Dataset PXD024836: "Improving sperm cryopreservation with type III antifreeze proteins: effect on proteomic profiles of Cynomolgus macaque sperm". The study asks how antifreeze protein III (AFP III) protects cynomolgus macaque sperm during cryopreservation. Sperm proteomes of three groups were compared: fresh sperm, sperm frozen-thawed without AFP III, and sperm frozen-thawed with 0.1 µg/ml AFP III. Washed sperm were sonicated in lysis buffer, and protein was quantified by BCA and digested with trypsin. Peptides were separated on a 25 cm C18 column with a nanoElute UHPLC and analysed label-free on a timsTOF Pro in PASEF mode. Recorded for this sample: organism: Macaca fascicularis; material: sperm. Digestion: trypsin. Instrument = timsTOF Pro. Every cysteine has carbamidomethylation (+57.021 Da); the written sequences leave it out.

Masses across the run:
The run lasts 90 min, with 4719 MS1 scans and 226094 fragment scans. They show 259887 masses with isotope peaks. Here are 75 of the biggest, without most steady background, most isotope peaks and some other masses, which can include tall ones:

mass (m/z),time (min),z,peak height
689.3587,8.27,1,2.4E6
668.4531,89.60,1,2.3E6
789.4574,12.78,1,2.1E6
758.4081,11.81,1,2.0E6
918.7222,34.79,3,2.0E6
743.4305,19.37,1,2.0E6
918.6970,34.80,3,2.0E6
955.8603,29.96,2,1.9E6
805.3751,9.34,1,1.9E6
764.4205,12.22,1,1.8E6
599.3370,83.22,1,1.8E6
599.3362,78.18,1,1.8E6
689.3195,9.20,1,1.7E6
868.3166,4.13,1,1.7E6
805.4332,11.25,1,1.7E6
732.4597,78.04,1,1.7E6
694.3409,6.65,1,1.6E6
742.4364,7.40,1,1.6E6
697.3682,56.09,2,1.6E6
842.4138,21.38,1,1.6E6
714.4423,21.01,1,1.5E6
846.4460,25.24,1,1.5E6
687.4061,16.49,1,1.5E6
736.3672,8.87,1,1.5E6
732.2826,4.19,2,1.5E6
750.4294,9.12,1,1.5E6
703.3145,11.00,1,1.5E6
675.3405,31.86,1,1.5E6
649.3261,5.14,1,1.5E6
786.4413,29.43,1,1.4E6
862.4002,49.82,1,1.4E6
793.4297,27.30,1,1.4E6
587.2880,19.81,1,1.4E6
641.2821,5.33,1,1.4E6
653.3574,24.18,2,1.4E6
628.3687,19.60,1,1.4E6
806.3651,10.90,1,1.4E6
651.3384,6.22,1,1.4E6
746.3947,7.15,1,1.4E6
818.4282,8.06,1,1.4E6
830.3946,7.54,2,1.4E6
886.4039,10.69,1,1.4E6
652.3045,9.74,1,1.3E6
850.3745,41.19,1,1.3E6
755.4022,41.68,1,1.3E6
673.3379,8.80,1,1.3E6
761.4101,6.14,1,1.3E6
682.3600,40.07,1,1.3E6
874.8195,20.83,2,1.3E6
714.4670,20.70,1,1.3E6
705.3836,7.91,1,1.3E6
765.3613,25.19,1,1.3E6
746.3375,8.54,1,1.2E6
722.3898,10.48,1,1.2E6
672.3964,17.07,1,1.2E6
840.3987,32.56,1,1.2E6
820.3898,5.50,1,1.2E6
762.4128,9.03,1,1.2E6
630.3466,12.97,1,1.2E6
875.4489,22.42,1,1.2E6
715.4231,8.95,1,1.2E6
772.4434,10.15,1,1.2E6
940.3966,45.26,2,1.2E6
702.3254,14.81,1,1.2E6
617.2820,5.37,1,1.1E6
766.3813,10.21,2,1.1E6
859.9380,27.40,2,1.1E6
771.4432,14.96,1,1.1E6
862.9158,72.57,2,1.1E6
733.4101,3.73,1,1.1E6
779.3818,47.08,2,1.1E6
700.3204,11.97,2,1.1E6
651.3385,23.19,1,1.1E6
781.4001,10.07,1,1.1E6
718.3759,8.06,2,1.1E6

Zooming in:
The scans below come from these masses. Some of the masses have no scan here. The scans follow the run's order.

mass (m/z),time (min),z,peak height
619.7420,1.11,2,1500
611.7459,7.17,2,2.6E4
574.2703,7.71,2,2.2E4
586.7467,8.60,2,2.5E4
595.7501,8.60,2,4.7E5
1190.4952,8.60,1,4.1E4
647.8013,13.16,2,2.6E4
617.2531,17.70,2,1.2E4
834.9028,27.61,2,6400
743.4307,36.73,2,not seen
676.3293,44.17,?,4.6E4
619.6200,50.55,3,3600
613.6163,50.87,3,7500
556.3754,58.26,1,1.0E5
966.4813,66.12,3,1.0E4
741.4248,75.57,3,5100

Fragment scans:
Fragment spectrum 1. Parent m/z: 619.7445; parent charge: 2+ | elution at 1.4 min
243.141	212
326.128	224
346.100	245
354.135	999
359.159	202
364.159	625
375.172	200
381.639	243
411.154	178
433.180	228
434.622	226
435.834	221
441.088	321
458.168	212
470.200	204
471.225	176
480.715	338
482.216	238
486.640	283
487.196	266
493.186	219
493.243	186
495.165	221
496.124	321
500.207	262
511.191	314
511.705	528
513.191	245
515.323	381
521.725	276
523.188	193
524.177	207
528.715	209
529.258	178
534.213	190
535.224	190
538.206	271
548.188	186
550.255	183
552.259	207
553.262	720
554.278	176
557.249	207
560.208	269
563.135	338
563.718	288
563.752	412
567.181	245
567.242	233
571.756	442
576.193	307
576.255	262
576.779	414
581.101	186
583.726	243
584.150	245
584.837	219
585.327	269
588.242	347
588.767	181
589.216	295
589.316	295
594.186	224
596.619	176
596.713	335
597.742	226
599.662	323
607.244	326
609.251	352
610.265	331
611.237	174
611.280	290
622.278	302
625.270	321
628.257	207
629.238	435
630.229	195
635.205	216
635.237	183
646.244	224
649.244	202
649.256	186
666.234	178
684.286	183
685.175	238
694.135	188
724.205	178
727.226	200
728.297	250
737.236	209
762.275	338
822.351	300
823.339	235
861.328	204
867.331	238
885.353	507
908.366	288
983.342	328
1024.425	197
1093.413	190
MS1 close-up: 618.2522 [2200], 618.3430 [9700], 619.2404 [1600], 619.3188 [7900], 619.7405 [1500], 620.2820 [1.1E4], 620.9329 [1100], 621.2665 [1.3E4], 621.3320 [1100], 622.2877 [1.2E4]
Shortlist:
#1 SEHGW[Dioxidation]VM[Oxidation]CGK (prob. 90%)
Assigned peaks:
mz,ion
354.135,b3
364.159,y3
511.705,y8^2
885.353,y7
629.238,b5
610.265,y5
511.191,y4
728.297,b6
493.186,y4-18
411.154,b4
611.237,prec-17^2

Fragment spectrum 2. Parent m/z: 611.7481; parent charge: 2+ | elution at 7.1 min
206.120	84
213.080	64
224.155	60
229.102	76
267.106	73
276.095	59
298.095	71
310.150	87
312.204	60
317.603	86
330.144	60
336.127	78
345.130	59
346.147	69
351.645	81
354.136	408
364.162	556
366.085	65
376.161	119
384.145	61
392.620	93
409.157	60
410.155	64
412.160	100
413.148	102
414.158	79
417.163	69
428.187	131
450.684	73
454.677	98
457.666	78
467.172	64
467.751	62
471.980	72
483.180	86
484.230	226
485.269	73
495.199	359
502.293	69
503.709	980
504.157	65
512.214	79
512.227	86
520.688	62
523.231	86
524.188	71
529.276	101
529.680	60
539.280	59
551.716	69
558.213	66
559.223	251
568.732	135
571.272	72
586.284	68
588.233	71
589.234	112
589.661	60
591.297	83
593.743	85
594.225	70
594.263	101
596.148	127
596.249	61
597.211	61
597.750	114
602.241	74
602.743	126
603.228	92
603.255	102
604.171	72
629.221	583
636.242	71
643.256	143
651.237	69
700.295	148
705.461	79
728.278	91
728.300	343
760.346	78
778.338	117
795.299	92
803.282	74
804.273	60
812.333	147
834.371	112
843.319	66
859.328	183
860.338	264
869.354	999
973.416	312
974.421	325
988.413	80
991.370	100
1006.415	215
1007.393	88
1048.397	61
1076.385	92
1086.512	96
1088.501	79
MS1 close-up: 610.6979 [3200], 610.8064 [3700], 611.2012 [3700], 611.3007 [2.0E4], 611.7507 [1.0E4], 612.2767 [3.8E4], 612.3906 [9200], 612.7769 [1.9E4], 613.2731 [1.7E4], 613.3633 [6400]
Against scan 1, this peptide measures about 15.99 Da lighter. The peaks in common include scan 1's b3, b6 and y3. Moved by the same mass, divided by the ion's charge: scan 1's y4 to 495.199, y5 to 594.263, y7 to 869.354, y8^2 to 503.709.
Shortlist:
#1 SEHGW[Dioxidation]VMCGK (prob. 90%)
Assigned peaks:
mz,ion
869.354,y7
503.709,y8^2
629.221,b5
364.162,y3
354.136,b3
495.199,y4
728.300,b6
559.223,y9-18^2
1006.415,y8
859.328,b7
700.295,a6
812.333,y6
602.743,prec-18^2
594.263,y5
795.299,y6-17
603.228,prec-17^2
1076.385,b9
336.127,b3-18
267.106,int EH
346.147,y3-18
529.680,b9-18^2
276.095,int GW[Dioxidation]

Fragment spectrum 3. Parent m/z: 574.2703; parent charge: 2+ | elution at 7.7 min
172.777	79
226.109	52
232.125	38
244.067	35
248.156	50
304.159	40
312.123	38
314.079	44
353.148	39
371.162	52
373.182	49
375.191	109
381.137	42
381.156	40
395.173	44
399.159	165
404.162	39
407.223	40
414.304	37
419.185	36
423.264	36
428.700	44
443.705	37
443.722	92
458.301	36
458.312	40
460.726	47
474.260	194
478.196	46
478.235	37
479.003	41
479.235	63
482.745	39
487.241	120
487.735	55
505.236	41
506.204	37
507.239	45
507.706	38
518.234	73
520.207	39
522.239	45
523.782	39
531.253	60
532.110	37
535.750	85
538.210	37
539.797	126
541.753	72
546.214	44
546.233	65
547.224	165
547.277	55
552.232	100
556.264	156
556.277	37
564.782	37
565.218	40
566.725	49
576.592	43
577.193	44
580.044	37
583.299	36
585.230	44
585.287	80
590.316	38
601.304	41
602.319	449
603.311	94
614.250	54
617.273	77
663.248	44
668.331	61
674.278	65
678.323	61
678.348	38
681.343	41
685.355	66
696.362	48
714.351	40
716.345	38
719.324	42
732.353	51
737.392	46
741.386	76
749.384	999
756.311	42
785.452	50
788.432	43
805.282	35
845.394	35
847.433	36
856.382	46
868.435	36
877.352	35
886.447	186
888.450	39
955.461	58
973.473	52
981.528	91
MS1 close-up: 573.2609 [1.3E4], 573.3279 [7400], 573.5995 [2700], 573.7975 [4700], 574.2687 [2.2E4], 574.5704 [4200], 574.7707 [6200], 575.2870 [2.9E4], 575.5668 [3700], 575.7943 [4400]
Shortlist:
#1 SSSHFQVAER (prob. 99%)
Assigned peaks:
mz,ion
749.384,y6
602.319,y5
474.260,y4
886.447,y7
399.159,b4
487.241,y8^2
375.191,y3
443.722,y7^2
585.287,y5-17
518.234,a5
674.278,b6
546.233,b5
955.461,y8-18
371.162,a4
973.473,y8
732.353,y6-17
522.239,y9-17^2
756.311,b7-17
304.159,y2
478.235,y8-18^2
868.435,y7-18

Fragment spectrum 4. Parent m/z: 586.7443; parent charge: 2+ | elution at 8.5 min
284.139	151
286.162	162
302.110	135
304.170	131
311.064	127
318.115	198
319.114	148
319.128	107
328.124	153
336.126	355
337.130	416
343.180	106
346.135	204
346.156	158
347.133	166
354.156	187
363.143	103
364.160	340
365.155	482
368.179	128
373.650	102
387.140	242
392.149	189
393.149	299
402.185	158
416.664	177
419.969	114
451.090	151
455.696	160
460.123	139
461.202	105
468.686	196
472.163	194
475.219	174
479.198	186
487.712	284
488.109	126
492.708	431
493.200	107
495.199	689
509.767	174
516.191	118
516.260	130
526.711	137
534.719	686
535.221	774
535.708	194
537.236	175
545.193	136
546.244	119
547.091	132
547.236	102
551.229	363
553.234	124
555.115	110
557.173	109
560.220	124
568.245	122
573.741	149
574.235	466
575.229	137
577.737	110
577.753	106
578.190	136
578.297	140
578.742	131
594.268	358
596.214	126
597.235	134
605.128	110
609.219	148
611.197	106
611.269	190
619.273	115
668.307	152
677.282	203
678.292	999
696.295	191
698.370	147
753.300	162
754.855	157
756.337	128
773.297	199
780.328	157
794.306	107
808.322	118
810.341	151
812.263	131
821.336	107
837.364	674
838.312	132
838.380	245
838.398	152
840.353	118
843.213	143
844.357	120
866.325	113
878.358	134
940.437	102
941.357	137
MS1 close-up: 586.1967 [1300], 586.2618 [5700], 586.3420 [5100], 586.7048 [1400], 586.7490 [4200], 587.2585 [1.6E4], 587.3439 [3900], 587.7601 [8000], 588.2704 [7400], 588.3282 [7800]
Shortlist:
#1 S[Dehydrated]EHGWVMCGK (prob. 50%)
#2 SE[Dehydrated]HGWVMCGK (prob. 40%)
Same sequence; the site is what is uncertain.
Assigned peaks for the leading candidate:
mz,ion
678.292,b6
495.199,y4
837.364,y7
365.155,a4
594.268,y5
336.126,b3
364.160,y3
393.149,b4
487.712,y8^2
318.115,b3-18
479.198,y8-17^2
347.133,y3-17
577.737,prec-18^2

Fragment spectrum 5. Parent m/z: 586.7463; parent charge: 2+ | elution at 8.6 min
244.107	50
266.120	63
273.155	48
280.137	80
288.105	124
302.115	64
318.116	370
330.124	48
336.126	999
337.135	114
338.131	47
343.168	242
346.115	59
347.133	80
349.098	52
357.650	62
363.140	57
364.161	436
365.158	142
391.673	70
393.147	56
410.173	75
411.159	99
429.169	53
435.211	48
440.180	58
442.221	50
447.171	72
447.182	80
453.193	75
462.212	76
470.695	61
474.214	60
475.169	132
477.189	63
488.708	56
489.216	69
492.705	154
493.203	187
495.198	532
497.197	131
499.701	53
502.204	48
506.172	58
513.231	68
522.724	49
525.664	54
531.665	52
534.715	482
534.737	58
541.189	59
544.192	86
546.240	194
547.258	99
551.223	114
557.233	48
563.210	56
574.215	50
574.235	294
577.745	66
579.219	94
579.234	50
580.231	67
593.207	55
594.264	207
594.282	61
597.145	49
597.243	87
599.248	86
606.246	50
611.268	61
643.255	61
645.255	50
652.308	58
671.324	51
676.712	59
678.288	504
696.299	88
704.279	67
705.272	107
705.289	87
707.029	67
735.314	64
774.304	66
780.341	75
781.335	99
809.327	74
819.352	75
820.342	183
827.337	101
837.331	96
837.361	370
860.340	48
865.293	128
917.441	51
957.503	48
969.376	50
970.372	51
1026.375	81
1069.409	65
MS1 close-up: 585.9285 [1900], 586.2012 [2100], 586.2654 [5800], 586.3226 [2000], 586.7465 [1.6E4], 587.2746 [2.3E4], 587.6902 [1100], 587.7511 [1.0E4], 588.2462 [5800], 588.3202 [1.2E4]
Shortlist: no peptide assigned

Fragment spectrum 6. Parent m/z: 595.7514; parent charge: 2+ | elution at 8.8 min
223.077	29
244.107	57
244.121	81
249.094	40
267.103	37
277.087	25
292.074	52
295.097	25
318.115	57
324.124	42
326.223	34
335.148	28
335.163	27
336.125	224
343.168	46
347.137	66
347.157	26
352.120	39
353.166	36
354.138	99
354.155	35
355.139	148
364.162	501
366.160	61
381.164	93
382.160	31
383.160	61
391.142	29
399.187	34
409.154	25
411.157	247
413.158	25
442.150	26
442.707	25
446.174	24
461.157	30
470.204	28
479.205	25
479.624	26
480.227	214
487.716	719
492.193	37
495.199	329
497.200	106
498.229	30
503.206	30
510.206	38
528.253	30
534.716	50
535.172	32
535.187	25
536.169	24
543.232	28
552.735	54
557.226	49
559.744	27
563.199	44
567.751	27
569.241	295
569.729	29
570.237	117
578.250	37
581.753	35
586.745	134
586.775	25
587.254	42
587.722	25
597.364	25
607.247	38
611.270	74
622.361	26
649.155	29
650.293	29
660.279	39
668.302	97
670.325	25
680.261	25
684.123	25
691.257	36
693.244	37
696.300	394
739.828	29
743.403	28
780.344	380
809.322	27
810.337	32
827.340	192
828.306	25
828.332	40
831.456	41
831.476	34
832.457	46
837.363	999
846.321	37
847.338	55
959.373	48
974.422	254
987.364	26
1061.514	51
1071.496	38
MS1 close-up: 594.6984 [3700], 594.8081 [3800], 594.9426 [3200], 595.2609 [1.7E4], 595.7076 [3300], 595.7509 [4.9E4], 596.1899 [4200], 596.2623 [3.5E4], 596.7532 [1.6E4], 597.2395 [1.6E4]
Against scan 2, the neutral mass is about 31.99 Da lighter. Shared peaks include that scan's b3, y3 and y4. Shifted by that mass: that scan's b6 to 696.300, b7 to 827.340, y6 to 780.344, y7 to 837.363, y8 to 974.422.
Shortlist:
#1 SEHGWVMCGK (prob. 99%)
Assigned peaks:
mz,ion
837.363,y7
487.716,y8^2
364.162,y3
696.300,b6
780.344,y6
495.199,y4
974.422,y8
411.157,b4
336.125,b3-18
480.227,int HGWV
827.340,b7
586.745,prec-18^2
354.138,b3
668.302,a6
381.164,int HGW
347.137,y3-17
383.160,a4
244.107,int GW
292.074,int MC
959.373,a8
324.124,int EHG
249.094,int EH-18
510.206,int EHGW
267.103,int EH
382.160,y6-17^2
391.142,int VMC
543.232,y9-18^2
809.322,b7-18
987.364,b8
479.205,y8-17^2

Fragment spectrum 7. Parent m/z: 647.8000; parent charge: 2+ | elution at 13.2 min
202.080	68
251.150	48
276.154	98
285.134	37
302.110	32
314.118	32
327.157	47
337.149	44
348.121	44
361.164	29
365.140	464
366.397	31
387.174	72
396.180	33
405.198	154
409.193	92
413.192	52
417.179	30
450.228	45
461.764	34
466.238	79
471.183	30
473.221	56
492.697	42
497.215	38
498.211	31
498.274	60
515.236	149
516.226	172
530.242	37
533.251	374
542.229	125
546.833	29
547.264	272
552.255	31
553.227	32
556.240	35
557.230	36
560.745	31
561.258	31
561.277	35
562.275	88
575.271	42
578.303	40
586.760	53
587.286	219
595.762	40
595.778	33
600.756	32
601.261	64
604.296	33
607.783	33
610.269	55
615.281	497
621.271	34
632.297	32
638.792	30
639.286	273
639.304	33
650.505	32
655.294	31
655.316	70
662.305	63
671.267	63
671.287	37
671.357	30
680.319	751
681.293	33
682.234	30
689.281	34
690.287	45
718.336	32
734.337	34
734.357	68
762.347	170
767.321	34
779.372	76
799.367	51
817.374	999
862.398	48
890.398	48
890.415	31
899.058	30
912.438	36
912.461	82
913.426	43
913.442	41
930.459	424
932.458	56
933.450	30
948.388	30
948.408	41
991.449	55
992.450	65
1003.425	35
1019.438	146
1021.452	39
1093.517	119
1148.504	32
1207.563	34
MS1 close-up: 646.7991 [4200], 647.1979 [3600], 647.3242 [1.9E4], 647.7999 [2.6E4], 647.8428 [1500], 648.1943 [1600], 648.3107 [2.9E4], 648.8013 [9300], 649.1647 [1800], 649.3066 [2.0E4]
Shortlist:
#1 SNYLHFQEEK (prob. 99%)
Assigned peaks:
mz,ion
817.374,y6
680.319,y5
615.281,b5
365.140,b3
930.459,y7
533.251,y4
639.286,prec-17^2
547.264,y8^2
587.286,a5
516.226,y4-17
762.347,b6
405.198,y3
515.236,y4-18
1019.438,b8
542.229,int HFQE
1093.517,y8
276.154,y2
409.193,y6^2
912.461,y7-18
734.357,a6
202.080,b2
992.450,a8 13C
662.305,y5-18
991.449,a8
413.192,int HFQ
799.367,y6-18
251.150,int LH
348.121,b3-17
337.149,a3
913.442,y7-17
285.134,int HF
561.277,int YLHF
1207.563,y9
595.778,y9-17^2
604.296,y9^2
1148.504,b9
890.415,b7
638.792,prec-18^2

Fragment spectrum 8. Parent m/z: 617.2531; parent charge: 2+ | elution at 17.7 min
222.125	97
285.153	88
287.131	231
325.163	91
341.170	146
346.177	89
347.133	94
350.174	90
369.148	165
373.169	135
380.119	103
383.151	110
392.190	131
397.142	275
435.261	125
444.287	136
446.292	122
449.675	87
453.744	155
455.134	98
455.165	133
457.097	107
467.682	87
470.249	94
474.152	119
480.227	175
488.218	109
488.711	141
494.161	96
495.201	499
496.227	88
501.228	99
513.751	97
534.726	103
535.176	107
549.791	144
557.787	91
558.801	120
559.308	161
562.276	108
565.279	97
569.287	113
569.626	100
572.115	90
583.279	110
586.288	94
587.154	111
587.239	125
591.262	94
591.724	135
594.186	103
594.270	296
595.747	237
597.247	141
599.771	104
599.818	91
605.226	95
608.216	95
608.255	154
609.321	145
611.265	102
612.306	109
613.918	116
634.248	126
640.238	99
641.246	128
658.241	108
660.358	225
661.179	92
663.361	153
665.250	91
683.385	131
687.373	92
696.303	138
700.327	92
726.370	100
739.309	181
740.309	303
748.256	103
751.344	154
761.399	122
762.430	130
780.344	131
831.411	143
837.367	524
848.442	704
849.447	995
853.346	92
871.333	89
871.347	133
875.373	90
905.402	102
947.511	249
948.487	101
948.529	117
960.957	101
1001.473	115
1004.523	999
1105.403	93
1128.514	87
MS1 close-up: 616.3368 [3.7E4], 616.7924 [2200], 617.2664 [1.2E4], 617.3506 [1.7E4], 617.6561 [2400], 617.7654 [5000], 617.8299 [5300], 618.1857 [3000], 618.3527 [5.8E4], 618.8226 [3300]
Shortlist:
#1 [Carbamyl]-SEHGWVMCGK (prob. 35%)
Assigned peaks:
mz,ion
837.367,y7
495.201,y4
594.270,y5
397.142,b3
739.309,b6
369.148,a3
608.255,prec-18^2
780.344,y6
640.238,b5
347.133,y3-17

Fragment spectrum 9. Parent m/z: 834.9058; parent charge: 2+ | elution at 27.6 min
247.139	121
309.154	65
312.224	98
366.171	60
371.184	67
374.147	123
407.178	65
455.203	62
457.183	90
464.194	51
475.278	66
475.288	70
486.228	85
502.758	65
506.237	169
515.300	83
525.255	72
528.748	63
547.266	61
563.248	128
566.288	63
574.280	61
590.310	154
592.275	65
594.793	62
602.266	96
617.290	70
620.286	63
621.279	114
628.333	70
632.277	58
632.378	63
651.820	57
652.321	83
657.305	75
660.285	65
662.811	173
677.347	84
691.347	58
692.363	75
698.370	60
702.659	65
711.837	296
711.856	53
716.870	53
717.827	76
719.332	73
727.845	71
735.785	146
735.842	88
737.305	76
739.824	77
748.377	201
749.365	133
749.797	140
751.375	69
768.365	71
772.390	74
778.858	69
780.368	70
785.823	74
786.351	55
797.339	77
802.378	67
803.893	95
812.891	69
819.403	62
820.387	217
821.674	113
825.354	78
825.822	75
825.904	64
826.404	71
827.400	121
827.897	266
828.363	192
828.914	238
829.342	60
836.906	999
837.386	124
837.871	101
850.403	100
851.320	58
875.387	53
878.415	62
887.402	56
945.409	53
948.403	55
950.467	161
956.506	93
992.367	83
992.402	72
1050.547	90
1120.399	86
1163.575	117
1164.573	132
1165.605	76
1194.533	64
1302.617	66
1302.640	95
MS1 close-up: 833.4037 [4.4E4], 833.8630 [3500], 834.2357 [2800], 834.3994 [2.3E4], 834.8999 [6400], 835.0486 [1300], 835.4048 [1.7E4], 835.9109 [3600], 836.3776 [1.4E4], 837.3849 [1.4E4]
Shortlist:
#1 VFVCGGVTTASDVQTK (prob. 99%)
Assigned peaks:
mz,ion
820.387,b8
748.377,y7
506.237,b4
950.467,y9
590.310,y5
1164.573,y12 13C
247.139,b2
1163.575,y12
602.266,b6-18
677.347,y6
826.404,prec-17^2
475.288,y4
802.378,b8-18
825.904,prec-18^2
1194.533,b12
620.286,b6
711.856,y14^2

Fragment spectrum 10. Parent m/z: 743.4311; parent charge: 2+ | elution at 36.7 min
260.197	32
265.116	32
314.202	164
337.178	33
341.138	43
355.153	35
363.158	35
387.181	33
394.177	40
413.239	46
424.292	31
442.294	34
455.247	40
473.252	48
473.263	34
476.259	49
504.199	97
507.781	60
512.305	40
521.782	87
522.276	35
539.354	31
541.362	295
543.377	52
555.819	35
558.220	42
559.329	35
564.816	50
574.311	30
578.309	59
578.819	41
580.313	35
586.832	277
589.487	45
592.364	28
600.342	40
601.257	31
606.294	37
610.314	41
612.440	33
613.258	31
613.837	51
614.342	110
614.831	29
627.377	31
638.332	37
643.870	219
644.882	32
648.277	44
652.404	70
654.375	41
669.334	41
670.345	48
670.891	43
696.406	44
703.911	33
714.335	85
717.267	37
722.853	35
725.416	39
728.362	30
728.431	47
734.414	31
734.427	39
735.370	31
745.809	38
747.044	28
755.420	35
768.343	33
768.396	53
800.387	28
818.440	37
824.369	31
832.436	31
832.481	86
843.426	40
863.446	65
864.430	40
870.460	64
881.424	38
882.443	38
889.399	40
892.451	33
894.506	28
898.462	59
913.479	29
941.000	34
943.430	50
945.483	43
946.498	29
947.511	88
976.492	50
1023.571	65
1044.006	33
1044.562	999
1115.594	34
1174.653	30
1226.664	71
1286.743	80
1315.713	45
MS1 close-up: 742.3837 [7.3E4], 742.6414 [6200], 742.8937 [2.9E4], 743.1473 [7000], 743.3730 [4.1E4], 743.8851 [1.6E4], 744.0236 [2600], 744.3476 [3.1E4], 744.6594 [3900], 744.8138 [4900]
Shortlist:
#1 SILKPDYQPLAIK (prob. 99%)
Assigned peaks:
mz,ion
1044.562,y9
541.362,y5
586.832,y10^2
314.202,b3
947.511,y8
521.782,b9^2
832.481,y7
714.335,int PDYQPL
1226.664,b11
652.404,y6-17
578.309,b10^2
613.837,b11^2
473.252,b8^2
945.483,b8
654.375,b6
734.427,prec-18^2
442.294,b4
260.197,y2
539.354,b5
424.292,b4-18
601.257,int PDYQP

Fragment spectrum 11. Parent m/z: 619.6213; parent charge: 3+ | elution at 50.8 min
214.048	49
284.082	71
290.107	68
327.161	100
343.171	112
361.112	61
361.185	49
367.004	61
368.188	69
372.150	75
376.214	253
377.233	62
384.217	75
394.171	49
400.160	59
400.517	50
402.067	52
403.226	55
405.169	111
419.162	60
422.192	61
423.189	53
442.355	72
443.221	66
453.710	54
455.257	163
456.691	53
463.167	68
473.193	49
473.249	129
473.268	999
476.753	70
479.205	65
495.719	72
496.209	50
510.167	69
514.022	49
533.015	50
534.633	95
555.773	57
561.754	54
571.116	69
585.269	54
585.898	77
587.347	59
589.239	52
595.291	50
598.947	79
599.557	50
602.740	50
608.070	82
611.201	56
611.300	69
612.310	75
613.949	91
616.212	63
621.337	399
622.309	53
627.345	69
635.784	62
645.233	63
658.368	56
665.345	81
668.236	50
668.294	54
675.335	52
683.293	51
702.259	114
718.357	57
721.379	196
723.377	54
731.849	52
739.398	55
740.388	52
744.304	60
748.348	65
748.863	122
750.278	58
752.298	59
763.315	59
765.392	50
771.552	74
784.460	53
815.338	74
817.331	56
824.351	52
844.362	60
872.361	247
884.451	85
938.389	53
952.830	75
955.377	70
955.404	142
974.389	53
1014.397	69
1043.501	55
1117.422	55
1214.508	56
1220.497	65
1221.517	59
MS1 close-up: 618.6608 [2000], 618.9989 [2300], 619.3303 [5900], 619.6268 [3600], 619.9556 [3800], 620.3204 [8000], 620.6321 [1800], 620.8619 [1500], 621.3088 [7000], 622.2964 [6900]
Shortlist:
#1 DNMFHGLGTYTFPTGAK (prob. 99%)
Assigned peaks:
mz,ion
473.268,y5
376.214,y4
872.361,b8
721.379,y7
455.257,y5-18
955.404,b9-18
748.863,y14^2
702.259,b6
327.161,int PTGA
613.949,prec-17^3
884.451,y8
815.338,b7
1220.497,b11-17
645.233,b5
361.112,b3
844.362,a8
675.335,y13^2
473.193,int MFHG

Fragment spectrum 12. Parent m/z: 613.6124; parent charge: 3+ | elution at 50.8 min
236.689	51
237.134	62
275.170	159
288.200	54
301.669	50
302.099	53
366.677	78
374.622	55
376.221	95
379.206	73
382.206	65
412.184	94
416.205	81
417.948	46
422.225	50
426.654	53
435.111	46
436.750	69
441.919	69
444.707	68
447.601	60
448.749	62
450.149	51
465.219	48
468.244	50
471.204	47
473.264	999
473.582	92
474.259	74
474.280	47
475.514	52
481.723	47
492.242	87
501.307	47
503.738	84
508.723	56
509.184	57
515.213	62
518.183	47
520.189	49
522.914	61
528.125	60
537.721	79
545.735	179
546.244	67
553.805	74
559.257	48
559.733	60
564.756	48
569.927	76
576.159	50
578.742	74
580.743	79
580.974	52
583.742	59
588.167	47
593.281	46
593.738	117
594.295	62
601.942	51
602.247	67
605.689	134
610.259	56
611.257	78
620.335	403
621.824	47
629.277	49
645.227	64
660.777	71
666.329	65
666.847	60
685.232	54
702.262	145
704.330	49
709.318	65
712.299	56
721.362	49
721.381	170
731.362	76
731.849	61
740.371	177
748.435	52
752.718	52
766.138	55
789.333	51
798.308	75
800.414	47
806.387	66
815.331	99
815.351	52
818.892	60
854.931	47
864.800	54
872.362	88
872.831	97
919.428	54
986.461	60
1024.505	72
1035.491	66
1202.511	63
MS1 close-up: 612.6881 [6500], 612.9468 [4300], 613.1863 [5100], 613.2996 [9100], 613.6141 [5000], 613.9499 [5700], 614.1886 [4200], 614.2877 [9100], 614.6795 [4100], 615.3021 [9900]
Against scan 11, this peptide measures about 18.03 Da lighter. Shared peaks include that scan's b6, b7, b8, y4, y5 and y7. Moved by the same mass, divided by the ion's charge: that scan's y13^2 to 666.329.
Shortlist:
#1 DNMFHGLGT[Dehydrated]YTFPTGAK (prob. 85%)
Assigned peaks:
mz,ion
473.264,y5
620.335,y6
721.381,y7
275.170,y3
702.262,b6
376.221,y4
412.184,int YTF
872.362,b8
731.362,y14-17^2
798.308,b7-17
1024.505,y10
666.329,y13^2
237.134,y5^2
559.733,b10^2
610.259,b11^2
685.232,b6-17
815.351,b7
301.669,y6-18^2

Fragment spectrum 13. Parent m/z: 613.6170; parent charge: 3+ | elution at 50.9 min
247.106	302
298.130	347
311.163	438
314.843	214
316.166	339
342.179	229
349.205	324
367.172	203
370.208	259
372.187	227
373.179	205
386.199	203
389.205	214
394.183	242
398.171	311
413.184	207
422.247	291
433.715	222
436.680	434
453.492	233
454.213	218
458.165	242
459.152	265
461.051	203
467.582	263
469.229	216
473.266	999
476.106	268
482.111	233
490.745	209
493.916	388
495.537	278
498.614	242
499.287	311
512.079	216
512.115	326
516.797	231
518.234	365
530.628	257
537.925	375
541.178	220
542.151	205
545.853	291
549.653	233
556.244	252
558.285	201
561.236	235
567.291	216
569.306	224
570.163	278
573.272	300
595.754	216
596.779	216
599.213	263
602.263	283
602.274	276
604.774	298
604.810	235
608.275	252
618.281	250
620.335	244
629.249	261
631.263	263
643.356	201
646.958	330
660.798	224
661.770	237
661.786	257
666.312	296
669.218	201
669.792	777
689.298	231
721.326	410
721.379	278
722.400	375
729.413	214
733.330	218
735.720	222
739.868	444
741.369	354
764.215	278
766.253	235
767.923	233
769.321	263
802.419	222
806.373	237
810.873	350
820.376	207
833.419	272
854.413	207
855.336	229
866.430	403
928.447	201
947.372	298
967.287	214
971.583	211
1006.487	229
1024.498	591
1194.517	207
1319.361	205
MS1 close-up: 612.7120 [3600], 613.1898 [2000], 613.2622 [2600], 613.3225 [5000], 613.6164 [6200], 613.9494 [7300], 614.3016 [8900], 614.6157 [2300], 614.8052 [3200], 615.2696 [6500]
Shortlist:
#1 DNMFHGLGT[Dehydrated]YTFPTGAK (prob. 20%)
#2 DNMFHGLGTYT[Dehydrated]FPTGAK (prob. 15%)
Same sequence; the site is what is uncertain.
Assigned peaks for the leading candidate:
mz,ion
473.266,y5
1024.498,y10
739.868,y14^2
436.680,b8^2
866.430,y8-18
721.379,y7
620.335,y6
855.336,b8-17
1006.487,y10-18
433.715,y8-18^2

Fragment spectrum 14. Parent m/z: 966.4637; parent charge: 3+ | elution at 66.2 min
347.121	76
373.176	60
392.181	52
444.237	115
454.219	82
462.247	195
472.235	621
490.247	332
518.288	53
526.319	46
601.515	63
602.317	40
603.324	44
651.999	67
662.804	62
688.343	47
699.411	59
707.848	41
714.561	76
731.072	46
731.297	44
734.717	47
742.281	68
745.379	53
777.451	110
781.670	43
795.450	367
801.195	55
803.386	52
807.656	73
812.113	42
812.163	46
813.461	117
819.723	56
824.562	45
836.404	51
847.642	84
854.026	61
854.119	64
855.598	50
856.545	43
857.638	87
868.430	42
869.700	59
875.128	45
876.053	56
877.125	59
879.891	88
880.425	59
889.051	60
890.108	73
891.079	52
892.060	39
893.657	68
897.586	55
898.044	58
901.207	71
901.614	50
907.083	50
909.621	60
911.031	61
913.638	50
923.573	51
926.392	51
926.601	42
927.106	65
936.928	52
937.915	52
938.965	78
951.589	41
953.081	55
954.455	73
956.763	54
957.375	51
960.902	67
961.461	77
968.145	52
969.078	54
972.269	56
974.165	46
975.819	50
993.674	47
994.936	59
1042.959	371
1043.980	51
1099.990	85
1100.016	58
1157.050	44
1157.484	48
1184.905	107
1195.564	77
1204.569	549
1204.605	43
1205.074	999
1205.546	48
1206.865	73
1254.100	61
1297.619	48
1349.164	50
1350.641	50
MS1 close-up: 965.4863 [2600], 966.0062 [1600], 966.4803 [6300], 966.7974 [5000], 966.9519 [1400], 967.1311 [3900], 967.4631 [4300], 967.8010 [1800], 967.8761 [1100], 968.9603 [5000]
Shortlist:
#1 TTTSVPLLPN[Deamidated]NCPLDVSHAICSIGDSK (prob. 25%)
#2 TTTSVPLLPNN[Deamidated]CPLDVSHAICSIGDSK (prob. 15%)
Same sequence; the site is what is uncertain.
Assigned peaks for the leading candidate:
mz,ion
1205.074,y22^2 13C
472.235,b5-18
1204.569,y22^2
1042.959,y19^2
795.450,b8-18
490.247,b5
462.247,a5
813.461,b8
1195.564,y22-18^2
1254.100,y23^2
936.928,y17^2
1297.619,y24^2

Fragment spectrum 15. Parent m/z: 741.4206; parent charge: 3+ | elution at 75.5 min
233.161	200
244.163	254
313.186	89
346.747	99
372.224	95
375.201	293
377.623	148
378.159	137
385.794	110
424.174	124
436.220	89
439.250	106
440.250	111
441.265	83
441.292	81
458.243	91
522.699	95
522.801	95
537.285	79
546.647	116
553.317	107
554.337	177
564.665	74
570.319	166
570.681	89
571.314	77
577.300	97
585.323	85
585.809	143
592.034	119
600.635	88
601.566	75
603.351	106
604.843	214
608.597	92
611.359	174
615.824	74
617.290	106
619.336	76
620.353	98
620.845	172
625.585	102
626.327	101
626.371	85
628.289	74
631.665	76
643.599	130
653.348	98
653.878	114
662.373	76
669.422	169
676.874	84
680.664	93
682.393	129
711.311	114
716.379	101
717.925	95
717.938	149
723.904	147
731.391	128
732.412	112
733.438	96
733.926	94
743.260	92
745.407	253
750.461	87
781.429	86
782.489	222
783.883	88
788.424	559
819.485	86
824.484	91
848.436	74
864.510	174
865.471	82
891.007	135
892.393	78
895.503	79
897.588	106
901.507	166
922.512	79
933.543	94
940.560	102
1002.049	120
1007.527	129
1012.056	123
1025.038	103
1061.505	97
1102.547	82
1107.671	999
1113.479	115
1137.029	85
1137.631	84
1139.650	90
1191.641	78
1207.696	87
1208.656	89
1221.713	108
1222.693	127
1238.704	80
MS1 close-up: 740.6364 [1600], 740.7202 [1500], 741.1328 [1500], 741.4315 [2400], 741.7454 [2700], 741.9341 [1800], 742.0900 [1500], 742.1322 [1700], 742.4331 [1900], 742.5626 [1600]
Shortlist:
#1 ALENPVRPFLAILGGAK[Carbamyl]VADK (prob. 30%)
#2 ALENPVRPFLAILGGAKVADK[Carbamyl] (prob. 5%)
Same sequence; the site is what is uncertain.
Assigned peaks for the leading candidate:
mz,ion
788.424,y8
604.843,b11^2
901.507,y9
1007.527,b9-17
731.391,y7
439.250,b8^2
603.351,y5
717.925,b13^2
1208.656,b11
1137.631,b10
1191.641,b11-17

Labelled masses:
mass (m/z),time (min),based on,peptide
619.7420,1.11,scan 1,SEHGW[Dioxidation]VM[Oxidation]CGK
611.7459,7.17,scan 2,SEHGW[Dioxidation]VMCGK
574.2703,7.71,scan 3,SSSHFQVAER
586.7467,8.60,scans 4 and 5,S[Dehydrated]EHGWVMCGK (site uncertain)
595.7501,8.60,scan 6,SEHGWVMCGK
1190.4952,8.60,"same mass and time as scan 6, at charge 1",SEHGWVMCGK
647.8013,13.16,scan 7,SNYLHFQEEK
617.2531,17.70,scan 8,[Carbamyl]-SEHGWVMCGK (only a guess)
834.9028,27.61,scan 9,VFVCGGVTTASDVQTK
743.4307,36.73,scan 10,SILKPDYQPLAIK
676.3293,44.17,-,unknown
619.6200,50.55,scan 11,DNMFHGLGTYTFPTGAK
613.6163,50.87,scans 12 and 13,DNMFHGLGT[Dehydrated]YTFPTGAK
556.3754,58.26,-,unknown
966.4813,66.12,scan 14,TTTSVPLLPN[Deamidated]NCPLDVSHAICSIGDSK (only a guess)
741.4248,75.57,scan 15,ALENPVRPFLAILGGAK[Carbamyl]VADK (only a guess)